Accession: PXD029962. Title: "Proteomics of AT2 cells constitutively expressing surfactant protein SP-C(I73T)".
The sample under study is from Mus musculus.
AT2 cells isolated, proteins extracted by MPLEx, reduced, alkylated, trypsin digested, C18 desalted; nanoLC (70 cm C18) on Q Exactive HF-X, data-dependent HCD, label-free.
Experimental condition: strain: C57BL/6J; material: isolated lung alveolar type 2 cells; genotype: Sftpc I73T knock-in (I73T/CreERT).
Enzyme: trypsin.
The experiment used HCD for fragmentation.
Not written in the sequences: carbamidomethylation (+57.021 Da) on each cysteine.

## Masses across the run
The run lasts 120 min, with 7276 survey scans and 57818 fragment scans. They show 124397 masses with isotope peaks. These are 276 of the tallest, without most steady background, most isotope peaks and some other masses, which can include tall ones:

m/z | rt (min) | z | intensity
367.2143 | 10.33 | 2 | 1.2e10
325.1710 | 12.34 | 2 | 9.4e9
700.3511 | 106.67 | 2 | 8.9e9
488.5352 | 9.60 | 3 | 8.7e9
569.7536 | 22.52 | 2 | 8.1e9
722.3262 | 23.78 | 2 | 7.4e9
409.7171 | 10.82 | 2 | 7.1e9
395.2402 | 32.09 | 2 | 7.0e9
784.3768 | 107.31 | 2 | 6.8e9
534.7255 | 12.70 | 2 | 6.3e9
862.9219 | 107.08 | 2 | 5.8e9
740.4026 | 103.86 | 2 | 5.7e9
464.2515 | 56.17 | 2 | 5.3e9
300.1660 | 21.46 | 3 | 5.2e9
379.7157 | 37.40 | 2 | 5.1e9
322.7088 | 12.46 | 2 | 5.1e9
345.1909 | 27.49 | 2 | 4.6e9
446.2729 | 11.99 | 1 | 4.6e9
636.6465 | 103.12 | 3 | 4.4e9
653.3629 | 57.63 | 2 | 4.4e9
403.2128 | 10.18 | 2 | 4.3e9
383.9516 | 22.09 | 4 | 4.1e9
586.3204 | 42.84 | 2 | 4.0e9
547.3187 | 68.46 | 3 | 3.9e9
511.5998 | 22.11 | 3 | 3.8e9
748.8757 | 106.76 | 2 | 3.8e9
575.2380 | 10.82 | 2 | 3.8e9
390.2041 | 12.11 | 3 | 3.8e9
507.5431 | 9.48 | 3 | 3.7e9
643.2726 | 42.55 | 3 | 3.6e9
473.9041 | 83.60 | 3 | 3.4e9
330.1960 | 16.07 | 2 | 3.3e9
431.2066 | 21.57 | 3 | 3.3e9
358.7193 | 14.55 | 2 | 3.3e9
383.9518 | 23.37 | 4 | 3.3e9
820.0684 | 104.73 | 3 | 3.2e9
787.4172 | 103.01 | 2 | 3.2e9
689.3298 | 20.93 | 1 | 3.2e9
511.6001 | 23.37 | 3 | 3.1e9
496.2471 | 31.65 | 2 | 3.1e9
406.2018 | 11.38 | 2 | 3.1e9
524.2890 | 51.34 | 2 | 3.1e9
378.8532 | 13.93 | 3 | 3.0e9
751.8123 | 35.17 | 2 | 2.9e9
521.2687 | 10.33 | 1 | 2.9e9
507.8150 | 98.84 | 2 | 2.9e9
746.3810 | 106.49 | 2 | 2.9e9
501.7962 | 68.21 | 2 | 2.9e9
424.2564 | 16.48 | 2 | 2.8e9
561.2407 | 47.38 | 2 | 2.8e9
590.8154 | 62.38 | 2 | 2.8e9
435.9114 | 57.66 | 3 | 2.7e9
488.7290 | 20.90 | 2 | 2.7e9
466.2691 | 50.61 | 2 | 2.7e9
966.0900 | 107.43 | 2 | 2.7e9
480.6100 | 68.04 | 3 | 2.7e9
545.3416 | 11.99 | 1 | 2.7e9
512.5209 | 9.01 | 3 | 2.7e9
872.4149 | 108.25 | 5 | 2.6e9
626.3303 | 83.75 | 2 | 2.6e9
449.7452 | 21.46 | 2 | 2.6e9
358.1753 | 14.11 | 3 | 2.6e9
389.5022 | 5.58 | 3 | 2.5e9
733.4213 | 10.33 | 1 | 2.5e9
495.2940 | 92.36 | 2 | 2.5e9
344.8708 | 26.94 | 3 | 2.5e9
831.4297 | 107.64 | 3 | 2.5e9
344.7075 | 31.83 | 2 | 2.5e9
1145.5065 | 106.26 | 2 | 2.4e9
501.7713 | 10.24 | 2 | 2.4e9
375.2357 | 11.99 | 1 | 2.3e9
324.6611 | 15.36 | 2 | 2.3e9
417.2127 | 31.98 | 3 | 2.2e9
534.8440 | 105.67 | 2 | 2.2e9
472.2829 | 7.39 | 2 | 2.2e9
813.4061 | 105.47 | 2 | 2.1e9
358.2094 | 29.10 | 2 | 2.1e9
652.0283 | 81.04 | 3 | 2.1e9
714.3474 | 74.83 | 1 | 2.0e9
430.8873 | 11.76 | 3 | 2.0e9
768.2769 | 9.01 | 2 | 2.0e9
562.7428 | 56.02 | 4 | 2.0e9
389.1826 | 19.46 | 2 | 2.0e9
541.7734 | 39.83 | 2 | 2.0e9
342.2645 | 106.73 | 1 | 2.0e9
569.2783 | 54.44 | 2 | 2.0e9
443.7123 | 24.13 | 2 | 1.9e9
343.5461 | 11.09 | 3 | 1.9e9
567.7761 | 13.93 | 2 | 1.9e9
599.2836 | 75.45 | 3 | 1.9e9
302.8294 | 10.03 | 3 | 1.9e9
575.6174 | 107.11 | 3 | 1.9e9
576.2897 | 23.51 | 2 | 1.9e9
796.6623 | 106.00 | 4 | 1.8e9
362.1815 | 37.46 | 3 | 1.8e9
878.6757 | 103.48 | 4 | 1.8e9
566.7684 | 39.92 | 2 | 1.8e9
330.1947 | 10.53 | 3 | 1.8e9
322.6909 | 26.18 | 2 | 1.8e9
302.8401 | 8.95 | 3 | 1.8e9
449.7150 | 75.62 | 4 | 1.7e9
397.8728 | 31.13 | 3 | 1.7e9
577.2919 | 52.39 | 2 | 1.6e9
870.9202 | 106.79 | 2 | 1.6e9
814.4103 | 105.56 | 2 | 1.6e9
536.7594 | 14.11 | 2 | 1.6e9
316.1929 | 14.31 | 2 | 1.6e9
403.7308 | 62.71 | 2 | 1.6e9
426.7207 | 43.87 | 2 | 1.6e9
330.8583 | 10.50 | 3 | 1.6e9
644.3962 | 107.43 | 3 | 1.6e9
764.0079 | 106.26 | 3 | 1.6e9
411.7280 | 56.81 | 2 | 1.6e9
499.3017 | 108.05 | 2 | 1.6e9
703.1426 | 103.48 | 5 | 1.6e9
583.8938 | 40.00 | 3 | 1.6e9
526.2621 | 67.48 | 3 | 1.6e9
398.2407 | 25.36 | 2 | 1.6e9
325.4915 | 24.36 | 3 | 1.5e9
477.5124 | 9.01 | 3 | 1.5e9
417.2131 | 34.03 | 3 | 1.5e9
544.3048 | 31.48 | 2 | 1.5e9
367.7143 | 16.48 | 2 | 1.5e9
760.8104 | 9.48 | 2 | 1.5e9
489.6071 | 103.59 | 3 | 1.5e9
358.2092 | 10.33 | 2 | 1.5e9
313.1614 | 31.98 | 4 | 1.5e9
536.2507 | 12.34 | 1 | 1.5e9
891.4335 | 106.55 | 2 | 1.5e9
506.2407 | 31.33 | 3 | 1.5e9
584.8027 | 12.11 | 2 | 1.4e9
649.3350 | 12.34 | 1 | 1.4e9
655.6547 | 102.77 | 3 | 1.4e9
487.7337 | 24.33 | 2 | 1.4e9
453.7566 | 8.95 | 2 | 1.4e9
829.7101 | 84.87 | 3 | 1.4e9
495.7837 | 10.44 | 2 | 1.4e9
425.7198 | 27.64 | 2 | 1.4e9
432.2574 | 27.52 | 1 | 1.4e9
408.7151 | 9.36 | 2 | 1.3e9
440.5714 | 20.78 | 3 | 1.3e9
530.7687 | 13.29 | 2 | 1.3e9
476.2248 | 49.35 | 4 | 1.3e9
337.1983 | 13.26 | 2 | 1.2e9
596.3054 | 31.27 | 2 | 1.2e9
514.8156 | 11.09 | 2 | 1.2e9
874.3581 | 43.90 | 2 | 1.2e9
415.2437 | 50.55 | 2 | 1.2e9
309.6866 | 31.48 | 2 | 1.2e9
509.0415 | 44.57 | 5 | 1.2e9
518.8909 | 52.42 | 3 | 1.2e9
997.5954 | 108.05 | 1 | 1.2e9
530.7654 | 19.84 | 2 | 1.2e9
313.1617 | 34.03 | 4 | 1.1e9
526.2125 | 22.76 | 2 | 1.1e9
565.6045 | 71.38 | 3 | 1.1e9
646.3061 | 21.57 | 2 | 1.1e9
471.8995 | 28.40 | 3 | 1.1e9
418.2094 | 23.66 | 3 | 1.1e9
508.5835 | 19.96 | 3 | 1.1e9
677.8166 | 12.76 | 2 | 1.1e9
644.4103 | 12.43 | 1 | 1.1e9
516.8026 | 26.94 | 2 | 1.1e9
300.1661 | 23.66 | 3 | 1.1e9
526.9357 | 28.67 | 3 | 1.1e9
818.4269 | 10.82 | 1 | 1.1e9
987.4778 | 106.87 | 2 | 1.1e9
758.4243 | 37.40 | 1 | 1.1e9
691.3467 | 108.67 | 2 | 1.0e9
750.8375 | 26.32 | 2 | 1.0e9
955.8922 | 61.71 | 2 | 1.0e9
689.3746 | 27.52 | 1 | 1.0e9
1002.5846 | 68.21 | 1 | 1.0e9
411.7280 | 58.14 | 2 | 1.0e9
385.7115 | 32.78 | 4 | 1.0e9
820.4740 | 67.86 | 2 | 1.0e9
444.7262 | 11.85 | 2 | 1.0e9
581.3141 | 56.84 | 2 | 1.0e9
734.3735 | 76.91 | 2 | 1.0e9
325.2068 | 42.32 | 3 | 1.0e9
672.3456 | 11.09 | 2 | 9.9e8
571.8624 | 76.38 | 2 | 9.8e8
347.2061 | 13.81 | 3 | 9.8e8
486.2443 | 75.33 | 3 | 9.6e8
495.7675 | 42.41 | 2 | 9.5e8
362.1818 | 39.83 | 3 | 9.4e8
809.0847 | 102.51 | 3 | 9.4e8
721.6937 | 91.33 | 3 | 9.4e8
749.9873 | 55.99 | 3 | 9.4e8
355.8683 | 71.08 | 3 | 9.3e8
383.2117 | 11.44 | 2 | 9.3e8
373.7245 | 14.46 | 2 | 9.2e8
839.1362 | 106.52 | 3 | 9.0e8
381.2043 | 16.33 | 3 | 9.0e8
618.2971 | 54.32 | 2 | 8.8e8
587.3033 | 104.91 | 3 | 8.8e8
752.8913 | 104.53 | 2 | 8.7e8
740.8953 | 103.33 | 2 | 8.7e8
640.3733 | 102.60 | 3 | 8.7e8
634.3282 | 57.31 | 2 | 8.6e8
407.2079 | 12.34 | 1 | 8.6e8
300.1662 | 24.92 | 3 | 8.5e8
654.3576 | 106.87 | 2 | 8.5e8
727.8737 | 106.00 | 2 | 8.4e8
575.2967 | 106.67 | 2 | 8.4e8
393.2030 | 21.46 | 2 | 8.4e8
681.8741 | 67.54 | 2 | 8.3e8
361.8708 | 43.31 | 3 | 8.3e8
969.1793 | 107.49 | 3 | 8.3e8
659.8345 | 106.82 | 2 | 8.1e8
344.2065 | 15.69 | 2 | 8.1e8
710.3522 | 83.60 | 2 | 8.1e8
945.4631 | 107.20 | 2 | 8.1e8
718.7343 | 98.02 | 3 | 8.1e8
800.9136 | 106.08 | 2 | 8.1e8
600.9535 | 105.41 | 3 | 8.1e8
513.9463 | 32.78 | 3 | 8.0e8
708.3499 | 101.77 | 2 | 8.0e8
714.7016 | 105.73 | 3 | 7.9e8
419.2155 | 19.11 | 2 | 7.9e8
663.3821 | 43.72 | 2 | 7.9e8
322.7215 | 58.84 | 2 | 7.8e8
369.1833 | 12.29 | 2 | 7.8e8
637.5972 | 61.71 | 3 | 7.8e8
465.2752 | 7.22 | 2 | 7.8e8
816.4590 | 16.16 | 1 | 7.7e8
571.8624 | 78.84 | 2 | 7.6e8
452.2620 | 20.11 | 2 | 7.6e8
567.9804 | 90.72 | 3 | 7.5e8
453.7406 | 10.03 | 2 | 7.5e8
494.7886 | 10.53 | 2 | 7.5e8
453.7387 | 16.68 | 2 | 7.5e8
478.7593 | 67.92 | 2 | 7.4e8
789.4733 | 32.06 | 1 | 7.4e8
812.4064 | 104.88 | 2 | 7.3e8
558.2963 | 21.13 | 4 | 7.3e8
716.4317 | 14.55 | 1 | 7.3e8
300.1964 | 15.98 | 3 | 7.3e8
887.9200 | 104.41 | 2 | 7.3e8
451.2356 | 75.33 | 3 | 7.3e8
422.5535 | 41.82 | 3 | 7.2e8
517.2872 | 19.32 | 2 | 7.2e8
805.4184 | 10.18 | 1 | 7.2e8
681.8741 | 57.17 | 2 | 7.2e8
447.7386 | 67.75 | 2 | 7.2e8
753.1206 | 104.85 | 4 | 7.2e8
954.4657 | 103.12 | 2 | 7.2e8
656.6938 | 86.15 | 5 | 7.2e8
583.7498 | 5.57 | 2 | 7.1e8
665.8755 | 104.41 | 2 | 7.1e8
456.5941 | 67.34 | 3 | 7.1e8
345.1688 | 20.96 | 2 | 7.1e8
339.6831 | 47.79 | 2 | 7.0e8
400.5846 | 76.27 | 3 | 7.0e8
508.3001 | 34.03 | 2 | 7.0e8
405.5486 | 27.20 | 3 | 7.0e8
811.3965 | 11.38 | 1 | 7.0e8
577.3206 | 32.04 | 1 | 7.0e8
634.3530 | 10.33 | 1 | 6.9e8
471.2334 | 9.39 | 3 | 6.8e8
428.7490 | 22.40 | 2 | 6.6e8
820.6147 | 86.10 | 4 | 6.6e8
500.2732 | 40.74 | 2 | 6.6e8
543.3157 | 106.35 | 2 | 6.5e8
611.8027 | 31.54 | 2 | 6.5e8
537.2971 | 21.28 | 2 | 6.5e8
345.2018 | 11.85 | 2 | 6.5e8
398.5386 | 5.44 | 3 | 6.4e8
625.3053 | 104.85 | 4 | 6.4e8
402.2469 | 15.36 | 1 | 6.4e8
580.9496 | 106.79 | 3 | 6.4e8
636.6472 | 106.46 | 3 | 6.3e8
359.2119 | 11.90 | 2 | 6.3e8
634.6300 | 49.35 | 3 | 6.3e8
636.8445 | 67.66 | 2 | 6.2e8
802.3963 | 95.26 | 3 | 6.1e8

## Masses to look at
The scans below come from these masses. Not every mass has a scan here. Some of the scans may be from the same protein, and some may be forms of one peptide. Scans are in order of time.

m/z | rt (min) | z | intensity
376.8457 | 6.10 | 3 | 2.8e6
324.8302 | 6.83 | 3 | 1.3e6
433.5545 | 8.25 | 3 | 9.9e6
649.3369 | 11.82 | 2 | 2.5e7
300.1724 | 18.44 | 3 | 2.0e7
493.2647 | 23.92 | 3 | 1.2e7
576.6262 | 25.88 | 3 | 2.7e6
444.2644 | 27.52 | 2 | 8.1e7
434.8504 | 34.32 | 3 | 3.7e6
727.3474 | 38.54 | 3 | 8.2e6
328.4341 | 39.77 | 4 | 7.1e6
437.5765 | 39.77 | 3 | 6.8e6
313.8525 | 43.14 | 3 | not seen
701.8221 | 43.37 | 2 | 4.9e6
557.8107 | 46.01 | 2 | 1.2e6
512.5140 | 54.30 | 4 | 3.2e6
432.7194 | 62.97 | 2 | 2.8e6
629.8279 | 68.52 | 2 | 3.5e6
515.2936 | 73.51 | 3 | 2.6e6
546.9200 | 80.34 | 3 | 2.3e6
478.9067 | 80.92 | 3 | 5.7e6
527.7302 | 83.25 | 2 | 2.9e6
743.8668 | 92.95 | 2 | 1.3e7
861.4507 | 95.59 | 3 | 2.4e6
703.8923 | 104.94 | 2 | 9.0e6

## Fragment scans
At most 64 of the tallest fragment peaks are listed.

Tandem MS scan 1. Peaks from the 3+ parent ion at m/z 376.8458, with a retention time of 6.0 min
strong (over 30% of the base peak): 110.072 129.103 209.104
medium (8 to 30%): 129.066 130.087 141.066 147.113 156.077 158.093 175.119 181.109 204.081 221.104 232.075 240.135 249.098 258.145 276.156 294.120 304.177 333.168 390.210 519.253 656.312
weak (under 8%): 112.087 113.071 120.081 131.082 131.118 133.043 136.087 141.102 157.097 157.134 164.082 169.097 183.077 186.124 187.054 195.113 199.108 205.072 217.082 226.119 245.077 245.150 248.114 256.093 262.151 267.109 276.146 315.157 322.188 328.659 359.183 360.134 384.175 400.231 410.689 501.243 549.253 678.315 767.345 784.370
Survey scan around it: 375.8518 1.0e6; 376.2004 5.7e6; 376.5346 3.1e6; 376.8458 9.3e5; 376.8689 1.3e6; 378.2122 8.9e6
Assignment: ICAQHEQSR
Match probability: 0.99
Protein: Platelet-activating factor acetylhydrolase 2, cytoplasmic (Pafah2, Q8VDG7)
Matched peaks: 110.07 (H immonium), 656.31 (y5), 519.25 (y4), 175.12 (y1), 390.21 (y3), 158.09 (y1-NH3), 133.04 (C(cam) immonium), 784.37 (y6), 262.15 (y2), 328.66 (y5++), 767.35 (y6-NH3), 112.09 (R-NH3 immonium), 501.24 (y4-H2O), 384.18 (y6-NH3++), 360.13 (internal CAQ)

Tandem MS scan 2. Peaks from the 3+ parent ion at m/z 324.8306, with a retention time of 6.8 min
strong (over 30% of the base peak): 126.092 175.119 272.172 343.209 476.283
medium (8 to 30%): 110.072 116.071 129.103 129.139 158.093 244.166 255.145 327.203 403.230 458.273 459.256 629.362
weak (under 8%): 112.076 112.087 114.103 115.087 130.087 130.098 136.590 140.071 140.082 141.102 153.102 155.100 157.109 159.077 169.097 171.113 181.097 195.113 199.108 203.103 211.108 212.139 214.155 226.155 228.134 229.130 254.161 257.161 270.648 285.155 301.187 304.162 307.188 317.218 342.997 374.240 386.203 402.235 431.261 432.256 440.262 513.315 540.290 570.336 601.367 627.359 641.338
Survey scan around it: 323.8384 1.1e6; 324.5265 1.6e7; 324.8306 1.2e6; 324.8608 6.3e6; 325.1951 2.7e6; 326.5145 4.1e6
Assignment: TTETHVER
Match probability: 0.99
Protein: Tyrosine-protein phosphatase non-receptor type 23 (Ptpn23, Q6PB44)
Matched peaks: 175.12 (y1), 110.07 (H immonium), 158.09 (y1-NH3), 403.23 (y3), 641.34 (y5), 270.65 (y4++), 112.09 (R-NH3 immonium), 540.29 (y4), 304.16 (y2), 203.10 (b2), 157.11 (y1-H2O), 386.20 (y3-NH3)

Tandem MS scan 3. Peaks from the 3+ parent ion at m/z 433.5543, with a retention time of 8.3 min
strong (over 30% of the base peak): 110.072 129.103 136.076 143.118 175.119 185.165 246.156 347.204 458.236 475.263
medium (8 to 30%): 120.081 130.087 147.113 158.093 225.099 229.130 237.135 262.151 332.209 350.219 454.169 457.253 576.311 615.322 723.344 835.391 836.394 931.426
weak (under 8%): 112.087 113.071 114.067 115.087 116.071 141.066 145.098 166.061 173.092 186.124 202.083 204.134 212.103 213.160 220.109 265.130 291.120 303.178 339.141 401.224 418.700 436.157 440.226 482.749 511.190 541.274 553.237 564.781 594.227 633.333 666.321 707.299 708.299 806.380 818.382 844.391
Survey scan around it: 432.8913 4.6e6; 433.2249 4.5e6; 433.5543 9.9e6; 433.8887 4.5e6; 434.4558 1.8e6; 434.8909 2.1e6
Assignment: LVHSNDGTQTAR
Match probability: 0.99
Protein: Smoothelin (Smtn, Q921U8)
Matched peaks: 110.07 (H immonium), 175.12 (y1), 347.20 (y3), 475.26 (y4), 458.24 (y4-NH3), 185.17 (a2), 246.16 (y2), 158.09 (y1-NH3), 229.13 (y2-NH3), 225.10 (internal HS), 350.22 (b3), 237.14 (internal VH), 454.17 (internal HSND), 457.25 (y4-H2O), 615.32 (y6-H2O), 576.31 (y5), 931.43 (y9-H2O), 723.34 (b7), 332.21 (b3-H2O), 173.09 (internal TA), 339.14 (internal HSN), 633.33 (y6), 202.08 (internal SN), 112.09 (R-NH3 immonium), 666.32 (b6), 145.10 (internal TA-CO), 844.39 (y8-H2O), 213.16 (b2), 806.38 (b8-H2O)

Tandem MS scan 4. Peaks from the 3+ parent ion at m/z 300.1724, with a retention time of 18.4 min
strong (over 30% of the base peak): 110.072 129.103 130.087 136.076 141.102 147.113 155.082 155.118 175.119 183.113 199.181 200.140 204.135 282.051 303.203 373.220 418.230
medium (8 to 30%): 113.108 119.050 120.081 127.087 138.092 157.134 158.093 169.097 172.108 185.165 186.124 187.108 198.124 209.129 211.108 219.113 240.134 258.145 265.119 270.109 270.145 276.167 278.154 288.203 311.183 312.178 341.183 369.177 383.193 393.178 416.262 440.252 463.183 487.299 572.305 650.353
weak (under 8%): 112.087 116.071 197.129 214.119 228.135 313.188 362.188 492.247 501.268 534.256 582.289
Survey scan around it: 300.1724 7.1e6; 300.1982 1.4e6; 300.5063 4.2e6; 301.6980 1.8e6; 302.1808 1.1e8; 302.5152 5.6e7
Assignment: KTPAEQPK
Match probability: 0.70
Close rivals: PGDLVGVNK (0.10)
Protein: Putative Polycomb group protein ASXL2 (Asxl2, Q8BZ32), if the peptide is right
Matched peaks (best match): 129.10 (y1-H2O), 147.11 (y1), 130.09 (y1-NH3), 572.31 (y5), 501.27 (y4)

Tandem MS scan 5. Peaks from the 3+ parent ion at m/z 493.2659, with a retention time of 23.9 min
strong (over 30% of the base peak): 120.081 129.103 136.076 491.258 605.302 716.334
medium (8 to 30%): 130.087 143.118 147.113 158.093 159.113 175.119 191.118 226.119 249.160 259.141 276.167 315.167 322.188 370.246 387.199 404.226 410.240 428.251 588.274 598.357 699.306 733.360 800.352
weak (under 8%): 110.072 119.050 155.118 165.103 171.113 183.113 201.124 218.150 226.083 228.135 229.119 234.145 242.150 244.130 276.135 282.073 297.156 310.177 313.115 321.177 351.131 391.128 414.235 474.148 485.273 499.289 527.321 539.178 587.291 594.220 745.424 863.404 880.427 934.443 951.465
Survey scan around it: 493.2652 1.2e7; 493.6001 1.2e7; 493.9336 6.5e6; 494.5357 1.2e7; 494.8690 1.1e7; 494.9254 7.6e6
Assignment: IDKAVAFQNSQTR
Match probability: 0.99
Protein: Cytochrome b-c1 complex subunit 2, mitochondrial (Uqcrc2, Q9DB77)
Matched peaks: 120.08 (F immonium), 605.30 (y5), 491.26 (y4), 716.33 (y6-NH3), 175.12 (y1), 588.27 (y5-NH3), 733.36 (y6), 404.23 (y3), 598.36 (b6), 276.17 (y2), 428.25 (b4), 158.09 (y1-NH3), 370.25 (internal KAVA), 315.17 (internal DKA), 259.14 (y2-NH3), 387.20 (y3-NH3), 143.12 (internal AV-CO), 410.24 (b4-H2O), 244.13 (internal DK), 171.11 (internal AV), 527.32 (b5), 276.14 (internal FQ), 587.29 (y5-H2O), 414.24 (internal DKAV), 745.42 (b7), 951.47 (y8), 934.44 (y8-NH3), 201.12 (a2), 863.40 (y7-NH3), 229.12 (b2), 242.15 (internal AVA), 880.43 (y7)

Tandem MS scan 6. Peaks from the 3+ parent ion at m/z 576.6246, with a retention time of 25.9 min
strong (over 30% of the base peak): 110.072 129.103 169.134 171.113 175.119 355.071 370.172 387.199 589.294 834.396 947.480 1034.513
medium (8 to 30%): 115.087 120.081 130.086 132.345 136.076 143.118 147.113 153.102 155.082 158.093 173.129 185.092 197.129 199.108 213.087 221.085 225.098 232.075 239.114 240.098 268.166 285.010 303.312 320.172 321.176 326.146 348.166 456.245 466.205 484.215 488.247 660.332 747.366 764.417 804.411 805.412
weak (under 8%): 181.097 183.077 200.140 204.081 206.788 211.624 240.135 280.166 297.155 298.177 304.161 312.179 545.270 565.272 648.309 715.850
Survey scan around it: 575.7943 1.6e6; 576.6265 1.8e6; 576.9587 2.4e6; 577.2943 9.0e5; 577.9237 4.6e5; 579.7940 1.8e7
Assignment: TPVASTHSISSATTPDR
Match probability: 0.99
Protein: MAP/microtubule affinity-regulating kinase 3 (Mark3, Q03141)
Matched peaks: 175.12 (y1), 110.07 (H immonium), 834.40 (y8), 169.13 (internal PV-CO), 171.11 (a2), 947.48 (y9), 589.29 (y5), 1034.51 (y10), 387.20 (y3), 370.17 (y3-NH3), 199.11 (b2), 747.37 (y7), 197.13 (internal PV), 488.25 (y4), 268.17 (internal PVA), 225.10 (internal HS), 158.09 (y1-NH3), 213.09 (internal PD), 239.11 (internal TH), 660.33 (y6), 326.15 (internal STH), 185.09 (internal PD-CO), 456.25 (b5), 715.85 (y14++), 280.17 (b3-H2O), 298.18 (b3), 181.10 (b2-H2O)

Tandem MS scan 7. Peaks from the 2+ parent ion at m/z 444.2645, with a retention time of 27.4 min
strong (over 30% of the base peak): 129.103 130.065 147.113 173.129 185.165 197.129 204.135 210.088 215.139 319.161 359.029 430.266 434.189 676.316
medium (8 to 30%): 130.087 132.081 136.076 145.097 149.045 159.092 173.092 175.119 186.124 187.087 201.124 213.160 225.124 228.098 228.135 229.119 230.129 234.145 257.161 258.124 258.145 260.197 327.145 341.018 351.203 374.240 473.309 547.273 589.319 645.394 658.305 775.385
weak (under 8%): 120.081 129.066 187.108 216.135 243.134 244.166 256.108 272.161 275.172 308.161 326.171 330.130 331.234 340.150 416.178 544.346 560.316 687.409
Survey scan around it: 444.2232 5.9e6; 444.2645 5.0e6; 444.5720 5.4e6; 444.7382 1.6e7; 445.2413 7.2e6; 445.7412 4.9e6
Assignment: no peptide assigned

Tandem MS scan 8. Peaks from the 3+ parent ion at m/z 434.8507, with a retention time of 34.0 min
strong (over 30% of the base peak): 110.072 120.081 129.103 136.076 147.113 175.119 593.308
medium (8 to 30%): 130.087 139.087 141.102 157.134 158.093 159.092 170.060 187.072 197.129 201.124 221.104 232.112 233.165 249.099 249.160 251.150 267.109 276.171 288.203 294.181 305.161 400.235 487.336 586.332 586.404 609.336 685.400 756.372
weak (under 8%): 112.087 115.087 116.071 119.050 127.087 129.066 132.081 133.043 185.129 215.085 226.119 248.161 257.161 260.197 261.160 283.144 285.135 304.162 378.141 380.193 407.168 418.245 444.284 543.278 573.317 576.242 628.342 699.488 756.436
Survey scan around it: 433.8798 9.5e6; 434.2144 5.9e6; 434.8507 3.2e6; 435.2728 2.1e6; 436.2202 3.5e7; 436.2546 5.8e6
Assignment: unknown

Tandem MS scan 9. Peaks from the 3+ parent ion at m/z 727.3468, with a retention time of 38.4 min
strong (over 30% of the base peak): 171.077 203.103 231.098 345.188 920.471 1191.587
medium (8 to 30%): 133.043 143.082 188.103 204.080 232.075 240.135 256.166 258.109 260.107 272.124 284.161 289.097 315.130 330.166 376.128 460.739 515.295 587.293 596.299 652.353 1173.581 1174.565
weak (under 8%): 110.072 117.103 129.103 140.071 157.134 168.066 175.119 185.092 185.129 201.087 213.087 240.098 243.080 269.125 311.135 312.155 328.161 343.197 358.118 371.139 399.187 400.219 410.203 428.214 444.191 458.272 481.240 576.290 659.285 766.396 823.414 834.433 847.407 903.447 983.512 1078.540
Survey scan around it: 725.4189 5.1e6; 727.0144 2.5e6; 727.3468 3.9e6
Assignment: not identified

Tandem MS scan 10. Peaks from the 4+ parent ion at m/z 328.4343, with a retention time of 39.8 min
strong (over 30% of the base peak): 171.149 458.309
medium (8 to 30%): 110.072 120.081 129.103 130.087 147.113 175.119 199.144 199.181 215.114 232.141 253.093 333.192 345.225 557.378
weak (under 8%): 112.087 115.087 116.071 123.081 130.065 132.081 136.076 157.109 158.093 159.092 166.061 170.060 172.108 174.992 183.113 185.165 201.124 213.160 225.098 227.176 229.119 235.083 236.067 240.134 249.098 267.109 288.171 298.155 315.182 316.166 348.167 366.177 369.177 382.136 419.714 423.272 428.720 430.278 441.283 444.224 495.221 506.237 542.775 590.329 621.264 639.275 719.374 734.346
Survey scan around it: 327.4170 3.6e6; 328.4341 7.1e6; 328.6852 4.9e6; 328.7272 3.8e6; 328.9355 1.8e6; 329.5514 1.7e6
Assignment: IILDHEKEWK
Match probability: 0.99
Protein: Arginine--tRNA ligase, cytoplasmic (Rars1, Q9D0I9)
Matched peaks: 129.10 (y1-H2O), 199.18 (a2), 110.07 (H immonium), 130.09 (y1-NH3), 147.11 (y1), 333.19 (y2), 159.09 (W immonium), 719.37 (y5), 428.72 (y6++), 227.18 (b2), 444.22 (y3-H2O), 590.33 (y4), 316.17 (y2-NH3), 542.78 (y8++), 315.18 (y2-H2O), 419.71 (y6-H2O++)

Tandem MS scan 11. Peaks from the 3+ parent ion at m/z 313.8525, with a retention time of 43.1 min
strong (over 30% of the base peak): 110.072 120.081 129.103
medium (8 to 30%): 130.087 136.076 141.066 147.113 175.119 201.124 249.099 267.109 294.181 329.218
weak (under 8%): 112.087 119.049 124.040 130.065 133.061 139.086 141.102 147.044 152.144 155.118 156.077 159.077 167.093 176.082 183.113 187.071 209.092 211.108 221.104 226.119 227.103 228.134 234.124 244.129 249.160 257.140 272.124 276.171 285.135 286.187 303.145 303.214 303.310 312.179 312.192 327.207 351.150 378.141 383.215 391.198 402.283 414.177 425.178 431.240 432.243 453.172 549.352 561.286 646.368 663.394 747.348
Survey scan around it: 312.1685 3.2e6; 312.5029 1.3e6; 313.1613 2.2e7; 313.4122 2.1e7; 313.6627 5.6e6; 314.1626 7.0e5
Assignment: LYGGRVFK
Match probability: 0.90
Protein: FERM and PDZ domain-containing protein 4 (Frmpd4, A0A571BG68)
Matched peaks: 120.08 (F immonium), 129.10 (y1-H2O), 136.08 (Y immonium), 130.09 (y1-NH3), 147.11 (y1), 294.18 (y2), 549.35 (y4), 663.39 (y6), 276.17 (y2-H2O), 391.20 (b4), 646.37 (b6), 249.16 (a2), 112.09 (R-NH3 immonium)

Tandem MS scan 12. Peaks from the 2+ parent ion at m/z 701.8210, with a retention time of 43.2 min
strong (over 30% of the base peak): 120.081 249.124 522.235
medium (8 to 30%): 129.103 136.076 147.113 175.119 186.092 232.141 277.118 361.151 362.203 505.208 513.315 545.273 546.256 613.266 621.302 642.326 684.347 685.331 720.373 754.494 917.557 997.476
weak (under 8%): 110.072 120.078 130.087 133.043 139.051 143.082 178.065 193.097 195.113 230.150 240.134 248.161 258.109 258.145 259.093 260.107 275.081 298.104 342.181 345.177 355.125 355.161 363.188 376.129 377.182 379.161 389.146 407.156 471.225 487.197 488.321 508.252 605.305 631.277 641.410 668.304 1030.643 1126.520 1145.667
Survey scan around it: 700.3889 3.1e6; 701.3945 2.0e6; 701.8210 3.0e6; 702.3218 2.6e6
Assignment: FEEGGYVVCNTK
Match probability: 0.99
Protein: Galectin-9 (Lgals9, O08573)
Matched peaks: 120.08 (F immonium), 249.12 (a2), 522.24 (y4), 129.10 (y1-H2O), 277.12 (b2), 136.08 (Y immonium), 621.30 (y5), 720.37 (y6), 147.11 (y1), 362.20 (y3), 505.21 (y4-NH3), 997.48 (y9), 248.16 (y2), 133.04 (C(cam) immonium), 345.18 (y3-NH3), 1126.52 (y10), 275.08 (internal CN), 130.09 (y1-NH3), 376.13 (internal CNT), 377.18 (internal GGYV), 260.11 (internal VC), 230.15 (y2-H2O), 259.09 (internal EE), 407.16 (internal EGGY)

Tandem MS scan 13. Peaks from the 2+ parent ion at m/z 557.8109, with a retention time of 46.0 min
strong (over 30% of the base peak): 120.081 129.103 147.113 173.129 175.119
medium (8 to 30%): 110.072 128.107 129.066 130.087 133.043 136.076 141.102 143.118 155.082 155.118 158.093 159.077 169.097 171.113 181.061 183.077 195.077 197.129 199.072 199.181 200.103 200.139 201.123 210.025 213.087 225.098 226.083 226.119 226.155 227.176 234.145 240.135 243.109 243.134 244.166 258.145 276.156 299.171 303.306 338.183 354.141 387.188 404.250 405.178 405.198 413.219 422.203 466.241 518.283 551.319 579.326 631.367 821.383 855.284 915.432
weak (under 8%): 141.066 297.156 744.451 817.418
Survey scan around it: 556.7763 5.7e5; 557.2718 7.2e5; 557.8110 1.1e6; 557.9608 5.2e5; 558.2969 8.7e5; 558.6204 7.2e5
Assignment: QNQILLEEK
Match probability: 0.99
Protein: Sodium channel and clathrin linker 1 (Sclt1, G5E861)
Matched peaks: 129.10 (y1-H2O), 147.11 (y1), 130.09 (y1-NH3), 258.15 (y2-H2O), 226.08 (b2-NH3), 387.19 (y3-H2O), 354.14 (b3-NH3), 276.16 (y2), 243.11 (b2), 518.28 (y4), 631.37 (y5), 225.10 (b2-H2O), 579.33 (b5-H2O), 466.24 (b4-H2O), 405.20 (y3), 744.45 (y6)

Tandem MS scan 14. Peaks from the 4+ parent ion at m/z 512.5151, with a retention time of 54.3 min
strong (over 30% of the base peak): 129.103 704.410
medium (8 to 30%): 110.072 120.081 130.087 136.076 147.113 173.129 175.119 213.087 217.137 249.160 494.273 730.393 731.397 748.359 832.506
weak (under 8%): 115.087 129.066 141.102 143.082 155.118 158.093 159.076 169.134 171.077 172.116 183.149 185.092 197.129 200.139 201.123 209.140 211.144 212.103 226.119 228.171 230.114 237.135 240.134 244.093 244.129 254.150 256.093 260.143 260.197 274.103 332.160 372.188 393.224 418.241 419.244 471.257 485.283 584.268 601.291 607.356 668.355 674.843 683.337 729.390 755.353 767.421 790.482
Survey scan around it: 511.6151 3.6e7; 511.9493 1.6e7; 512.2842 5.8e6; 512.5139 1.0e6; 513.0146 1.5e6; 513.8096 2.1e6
Assignment: VKQDPDQGESMKPLTFAR
Match probability: 0.99
Protein: Glycosyltransferase 8 domain-containing protein 1 (Glt8d1, Q6NSU3)
Matched peaks: 704.41 (y6), 175.12 (y1), 120.08 (F immonium), 494.27 (y4), 832.51 (y7), 471.26 (b4), 274.10 (internal GES), 607.36 (y5), 211.14 (b2-NH3), 372.19 (internal KQD), 393.22 (y3), 158.09 (y1-NH3), 228.17 (b2), 256.09 (internal GES-H2O), 683.34 (b6)

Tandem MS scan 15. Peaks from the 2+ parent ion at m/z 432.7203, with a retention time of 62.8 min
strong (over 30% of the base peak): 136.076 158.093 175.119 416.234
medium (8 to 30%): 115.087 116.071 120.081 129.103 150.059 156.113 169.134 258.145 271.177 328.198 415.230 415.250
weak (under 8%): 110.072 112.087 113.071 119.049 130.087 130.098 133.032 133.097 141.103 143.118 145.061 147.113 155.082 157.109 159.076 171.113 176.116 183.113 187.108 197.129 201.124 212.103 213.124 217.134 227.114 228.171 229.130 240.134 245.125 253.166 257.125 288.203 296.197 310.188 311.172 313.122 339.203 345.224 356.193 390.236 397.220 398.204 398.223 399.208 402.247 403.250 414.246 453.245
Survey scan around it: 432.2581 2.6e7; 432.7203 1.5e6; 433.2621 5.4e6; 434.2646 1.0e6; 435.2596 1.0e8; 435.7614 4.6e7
Assignment: not identified

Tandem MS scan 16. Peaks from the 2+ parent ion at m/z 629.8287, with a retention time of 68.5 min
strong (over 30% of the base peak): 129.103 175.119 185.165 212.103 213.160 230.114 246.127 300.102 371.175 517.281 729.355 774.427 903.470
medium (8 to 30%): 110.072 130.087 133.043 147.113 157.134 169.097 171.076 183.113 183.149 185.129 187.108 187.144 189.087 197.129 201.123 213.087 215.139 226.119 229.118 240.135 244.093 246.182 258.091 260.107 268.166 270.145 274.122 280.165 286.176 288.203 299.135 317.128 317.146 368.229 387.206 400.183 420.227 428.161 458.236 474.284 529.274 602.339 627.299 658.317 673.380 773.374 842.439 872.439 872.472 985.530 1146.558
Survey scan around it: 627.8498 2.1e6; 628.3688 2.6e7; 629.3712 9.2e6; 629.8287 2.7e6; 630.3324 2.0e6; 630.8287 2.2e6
Assignment: ALTMLAEAPEGR
Match probability: 0.99
Protein: Radial spoke head 14 homolog (Rsph14, Q9D3W1)
Matched peaks: 175.12 (y1), 729.36 (y7), 529.27 (y5), 842.44 (y8), 157.13 (a2), 268.17 (b3-H2O), 286.18 (b3), 458.24 (y4), 185.13 (b2), 658.32 (y6)

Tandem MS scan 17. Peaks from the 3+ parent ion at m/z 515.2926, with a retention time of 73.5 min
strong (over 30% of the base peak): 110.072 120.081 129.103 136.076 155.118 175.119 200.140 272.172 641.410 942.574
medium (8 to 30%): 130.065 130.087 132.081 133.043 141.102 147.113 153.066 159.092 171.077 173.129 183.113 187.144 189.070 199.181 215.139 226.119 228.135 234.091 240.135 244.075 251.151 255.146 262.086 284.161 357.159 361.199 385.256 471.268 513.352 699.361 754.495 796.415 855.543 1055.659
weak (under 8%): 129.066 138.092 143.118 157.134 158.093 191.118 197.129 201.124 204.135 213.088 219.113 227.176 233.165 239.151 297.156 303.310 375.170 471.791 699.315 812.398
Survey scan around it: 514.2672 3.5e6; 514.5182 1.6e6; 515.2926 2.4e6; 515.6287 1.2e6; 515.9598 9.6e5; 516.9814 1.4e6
Assignment: NICTLSTIQKLPR
Match probability: 0.99
Protein: WD repeat domain phosphoinositide-interacting protein 1 (Wipi1, Q8R3E3)
Matched peaks: 200.14 (a2), 942.57 (y8), 175.12 (y1), 641.41 (y5), 272.17 (y2), 513.35 (y4), 855.54 (y7), 1055.66 (y9), 754.50 (y6), 385.26 (y3), 357.16 (internal ICT-H2O), 133.04 (C(cam) immonium), 228.14 (b2), 255.15 (y2-NH3), 375.17 (internal ICT), 158.09 (y1-NH3), 471.79 (y8++)

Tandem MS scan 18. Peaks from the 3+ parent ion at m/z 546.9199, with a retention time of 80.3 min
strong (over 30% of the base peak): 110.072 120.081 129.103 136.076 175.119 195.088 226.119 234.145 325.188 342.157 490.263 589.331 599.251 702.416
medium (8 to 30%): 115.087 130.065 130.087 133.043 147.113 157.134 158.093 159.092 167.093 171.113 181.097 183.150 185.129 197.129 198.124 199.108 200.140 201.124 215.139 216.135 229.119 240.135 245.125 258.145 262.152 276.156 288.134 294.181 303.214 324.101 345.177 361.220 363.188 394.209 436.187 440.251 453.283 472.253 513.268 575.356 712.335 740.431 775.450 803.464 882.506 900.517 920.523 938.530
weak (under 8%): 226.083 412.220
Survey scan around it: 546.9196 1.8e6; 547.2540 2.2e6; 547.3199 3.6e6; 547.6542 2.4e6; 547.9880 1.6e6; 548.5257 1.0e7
Assignment: GHFWVGNELYCEK
Match probability: 0.99
Protein: PDZ and LIM domain protein 2 (Pdlim2, Q8R1G6)
Matched peaks: 129.10 (y1-H2O), 136.08 (Y immonium), 195.09 (b2), 342.16 (b3), 599.25 (y4), 120.08 (F immonium), 110.07 (H immonium), 436.19 (y3), 147.11 (y1), 130.09 (y1-NH3), 258.15 (y2-H2O), 276.16 (y2), 712.34 (y5), 133.04 (C(cam) immonium), 167.09 (a2), 159.09 (W immonium)
Probable co-eluting peptide: KVPQVSTPTLVEVSR/3 at m/z 547.32, with 175.12 (y1), 262.15 (y2), 361.22 (y3), 453.28 (b4), 490.26 (y4), 589.33 (y5), 702.42 (y6), 740.43 (b7), 803.46 (y7), 900.52 (y8), 938.53 (b9)

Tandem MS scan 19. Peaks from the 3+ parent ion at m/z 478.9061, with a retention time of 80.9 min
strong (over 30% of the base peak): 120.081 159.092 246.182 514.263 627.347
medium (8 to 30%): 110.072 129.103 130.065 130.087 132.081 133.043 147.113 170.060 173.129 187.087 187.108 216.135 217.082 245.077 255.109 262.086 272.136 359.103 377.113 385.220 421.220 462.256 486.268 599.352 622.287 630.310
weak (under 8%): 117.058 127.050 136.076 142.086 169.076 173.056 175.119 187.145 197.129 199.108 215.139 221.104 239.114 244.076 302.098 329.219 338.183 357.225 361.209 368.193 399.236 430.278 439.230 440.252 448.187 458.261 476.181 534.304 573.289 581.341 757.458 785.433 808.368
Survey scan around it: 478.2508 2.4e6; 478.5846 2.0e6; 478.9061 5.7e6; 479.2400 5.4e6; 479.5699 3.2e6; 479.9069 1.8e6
Assignment: DRLELWCTDVK
Match probability: 0.99
Protein: 26S proteasome non-ATPase regulatory subunit 13 (Psmd13, Q9WVJ2)
Matched peaks: 159.09 (W immonium), 514.26 (b4), 627.35 (b5), 246.18 (y2), 622.29 (y5), 377.11 (internal CTD), 129.10 (y1-H2O), 599.35 (a5), 147.11 (y1), 486.27 (a4), 255.11 (b2-NH3), 130.09 (y1-NH3), 462.26 (y4), 272.14 (b2), 217.08 (internal TD), 359.10 (internal CTD-H2O), 133.04 (C(cam) immonium), 385.22 (b3), 262.09 (internal CT), 399.24 (internal RLE), 361.21 (y3), 808.37 (y6), 368.19 (b3-NH3), 357.23 (a3), 573.29 (y9-H2O++), 476.18 (internal CTDV), 244.08 (internal CT-H2O)

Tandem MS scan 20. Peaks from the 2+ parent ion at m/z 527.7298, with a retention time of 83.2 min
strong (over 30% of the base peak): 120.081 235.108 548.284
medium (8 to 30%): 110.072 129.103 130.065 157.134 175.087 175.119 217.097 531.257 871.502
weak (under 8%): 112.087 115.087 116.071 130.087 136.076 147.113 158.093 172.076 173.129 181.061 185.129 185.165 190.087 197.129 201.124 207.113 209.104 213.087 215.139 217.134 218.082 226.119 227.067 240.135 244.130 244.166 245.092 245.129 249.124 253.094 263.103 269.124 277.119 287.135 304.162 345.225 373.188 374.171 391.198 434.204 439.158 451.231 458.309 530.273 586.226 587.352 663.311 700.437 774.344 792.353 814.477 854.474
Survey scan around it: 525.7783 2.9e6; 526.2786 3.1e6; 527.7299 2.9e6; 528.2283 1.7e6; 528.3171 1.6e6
Assignment: DFEDPFER
Match probability: 0.99
Protein: Spermatogenesis-associated protein 6 (Spata6, Q3U6K5)
Matched peaks: 548.28 (y4), 235.11 (a2), 120.08 (F immonium), 175.12 (y1), 531.26 (y4-NH3), 263.10 (b2), 217.13 (internal PF-CO), 792.35 (y6), 451.23 (y3), 663.31 (y5), 245.09 (b2-H2O), 158.09 (y1-NH3), 245.13 (internal PF), 374.17 (internal PFE), 304.16 (y2), 277.12 (internal FE), 249.12 (internal FE-CO), 287.14 (y2-NH3), 434.20 (y3-NH3), 530.27 (y4-H2O), 774.34 (y6-H2O), 213.09 (internal DP), 112.09 (R-NH3 immonium)

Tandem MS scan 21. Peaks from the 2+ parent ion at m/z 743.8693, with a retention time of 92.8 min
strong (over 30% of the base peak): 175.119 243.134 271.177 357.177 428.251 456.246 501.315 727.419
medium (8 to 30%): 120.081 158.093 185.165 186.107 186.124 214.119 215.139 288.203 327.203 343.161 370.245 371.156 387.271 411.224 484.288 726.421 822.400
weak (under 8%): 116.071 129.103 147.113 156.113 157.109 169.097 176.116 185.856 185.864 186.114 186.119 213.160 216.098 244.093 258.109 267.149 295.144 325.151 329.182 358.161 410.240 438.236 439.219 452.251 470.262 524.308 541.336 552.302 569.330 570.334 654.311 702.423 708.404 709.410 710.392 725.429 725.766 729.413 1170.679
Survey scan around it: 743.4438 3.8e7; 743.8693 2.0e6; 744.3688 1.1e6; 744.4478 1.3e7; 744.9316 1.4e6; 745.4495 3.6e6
Assignment: FFQELPASDSAFK
Match probability: 0.90
Protein: Pyridoxal-dependent decarboxylase domain-containing protein 1 (Pdxdc1, Q99K01)
Matched peaks: 822.40 (y8), 120.08 (F immonium), 267.15 (a2), 452.25 (y4), 129.10 (y1-H2O), 295.14 (b2), 147.11 (y1), 654.31 (y6)

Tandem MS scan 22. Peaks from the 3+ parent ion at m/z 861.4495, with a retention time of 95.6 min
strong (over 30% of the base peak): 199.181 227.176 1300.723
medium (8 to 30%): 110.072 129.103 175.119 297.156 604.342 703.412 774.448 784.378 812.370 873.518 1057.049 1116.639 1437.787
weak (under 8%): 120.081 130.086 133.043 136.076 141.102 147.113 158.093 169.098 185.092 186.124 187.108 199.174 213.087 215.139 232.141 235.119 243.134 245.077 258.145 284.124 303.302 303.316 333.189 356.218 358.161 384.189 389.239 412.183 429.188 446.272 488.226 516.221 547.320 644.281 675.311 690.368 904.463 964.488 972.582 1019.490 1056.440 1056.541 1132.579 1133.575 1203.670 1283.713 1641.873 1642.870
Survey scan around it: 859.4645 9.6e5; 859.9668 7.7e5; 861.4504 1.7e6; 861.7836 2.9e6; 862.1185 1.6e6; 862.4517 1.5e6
Assignment: IIEDPAQSSGFHPSGSVVAVGTLTGR
Match probability: 0.99
Protein: Echinoderm microtubule-associated protein-like 1 (Eml1, Q05BC3)
Matched peaks: 199.18 (a2), 1300.72 (y14), 227.18 (b2), 604.34 (y6), 774.45 (y8), 110.07 (H immonium), 1057.05 (y22++ isotope), 297.16 (internal PAQ), 703.41 (y7), 873.52 (y9), 1116.64 (y12), 175.12 (y1), 1437.79 (y15), 141.10 (internal PA-CO), 358.16 (internal IED), 169.10 (internal PA), 120.08 (F immonium), 1203.67 (y13), 235.12 (internal HP), 243.13 (internal IE), 1056.54 (y22++), 213.09 (internal DP), 185.09 (internal PS), 158.09 (y1-NH3), 446.27 (y4), 412.18 (internal DPAQ), 215.14 (internal TL), 1642.87 (y17 isotope), 547.32 (y5), 245.08 (internal ED), 284.12 (internal DPA), 384.19 (internal PAQS), 429.19 (internal SGFH), 1641.87 (y17), 258.15 (internal VGT), 187.11 (internal SV), 972.58 (y10), 356.22 (b3), 232.14 (y2), 333.19 (y3)

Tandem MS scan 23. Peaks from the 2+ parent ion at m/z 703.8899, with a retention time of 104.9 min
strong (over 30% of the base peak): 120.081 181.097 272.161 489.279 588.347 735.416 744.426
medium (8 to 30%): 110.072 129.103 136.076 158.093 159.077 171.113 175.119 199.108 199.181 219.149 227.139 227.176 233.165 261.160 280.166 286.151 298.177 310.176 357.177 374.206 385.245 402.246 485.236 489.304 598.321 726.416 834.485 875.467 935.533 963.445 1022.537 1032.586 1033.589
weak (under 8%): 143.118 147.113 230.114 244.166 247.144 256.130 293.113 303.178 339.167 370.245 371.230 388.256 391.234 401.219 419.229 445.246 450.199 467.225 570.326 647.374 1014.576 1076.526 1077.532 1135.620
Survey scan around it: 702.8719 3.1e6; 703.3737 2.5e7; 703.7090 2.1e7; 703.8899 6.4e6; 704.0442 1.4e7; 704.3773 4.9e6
Assignment: TGIIFMPGTTQLK
Match probability: 0.99
Protein: Acyl-coenzyme A synthetase ACSM1, mitochondrial (Acsm1, Q91VA0)
Matched peaks: 744.43 (y7), 272.16 (b3), 120.08 (F immonium), 129.10 (y1-H2O), 875.47 (y8), 1022.54 (y9), 159.08 (b2), 485.24 (internal PGTTQ), 489.30 (y4), 598.32 (internal PGTTQL), 726.42 (y7-H2O), 385.25 (b4), 357.18 (internal PGTT), 1135.62 (y10), 147.11 (y1), 647.37 (y6), 244.17 (a3), 371.23 (y3-NH3), 388.26 (y3), 256.13 (internal PGT), 370.25 (y3-H2O)
Probable co-eluting peptide: IKAEYEGDGIPTVFVSVAGR/3 at m/z 703.37, with 175.12 (y1), 303.18 (y3), 402.25 (y4), 489.28 (y5), 588.35 (y6), 735.42 (y7), 834.49 (y8), 935.53 (y9), 963.45 (b9), 1032.59 (y10), 1076.53 (b10)

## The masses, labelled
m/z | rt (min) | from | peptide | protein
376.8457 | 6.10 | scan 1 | ICAQHEQSR | Pafah2
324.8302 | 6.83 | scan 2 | TTETHVER | Ptpn23
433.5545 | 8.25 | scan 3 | LVHSNDGTQTAR | Smtn
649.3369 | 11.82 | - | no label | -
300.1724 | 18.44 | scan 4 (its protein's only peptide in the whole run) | KTPAEQPK (uncertain) | Asxl2, if the peptide is right (rests on one peptide)
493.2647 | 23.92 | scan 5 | IDKAVAFQNSQTR | Uqcrc2
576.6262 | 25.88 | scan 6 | TPVASTHSISSATTPDR | Mark3
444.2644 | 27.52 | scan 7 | no label | -
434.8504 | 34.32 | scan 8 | no label | -
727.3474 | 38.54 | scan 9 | no label | -
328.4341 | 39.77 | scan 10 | IILDHEKEWK | Rars1
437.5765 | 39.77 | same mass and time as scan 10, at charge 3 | IILDHEKEWK | Rars1
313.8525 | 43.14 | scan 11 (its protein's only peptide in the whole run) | LYGGRVFK | Frmpd4 (rests on one peptide)
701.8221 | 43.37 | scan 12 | FEEGGYVVCNTK | Lgals9
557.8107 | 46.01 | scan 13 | QNQILLEEK | Sclt1
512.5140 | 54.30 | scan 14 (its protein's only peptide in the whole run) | VKQDPDQGESMKPLTFAR | Glt8d1 (rests on one peptide)
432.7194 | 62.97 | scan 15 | no label | -
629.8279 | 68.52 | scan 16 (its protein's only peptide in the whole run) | ALTMLAEAPEGR | Rsph14 (rests on one peptide)
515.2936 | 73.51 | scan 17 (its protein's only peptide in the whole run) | NICTLSTIQKLPR | Wipi1 (rests on one peptide)
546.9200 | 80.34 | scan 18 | GHFWVGNELYCEK | Pdlim2
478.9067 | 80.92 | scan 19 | DRLELWCTDVK | Psmd13
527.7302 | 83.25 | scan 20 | DFEDPFER | Spata6
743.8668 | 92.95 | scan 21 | FFQELPASDSAFK | Pdxdc1
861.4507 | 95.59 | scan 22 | IIEDPAQSSGFHPSGSVVAVGTLTGR | Eml1
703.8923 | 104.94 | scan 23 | TGIIFMPGTTQLK | Acsm1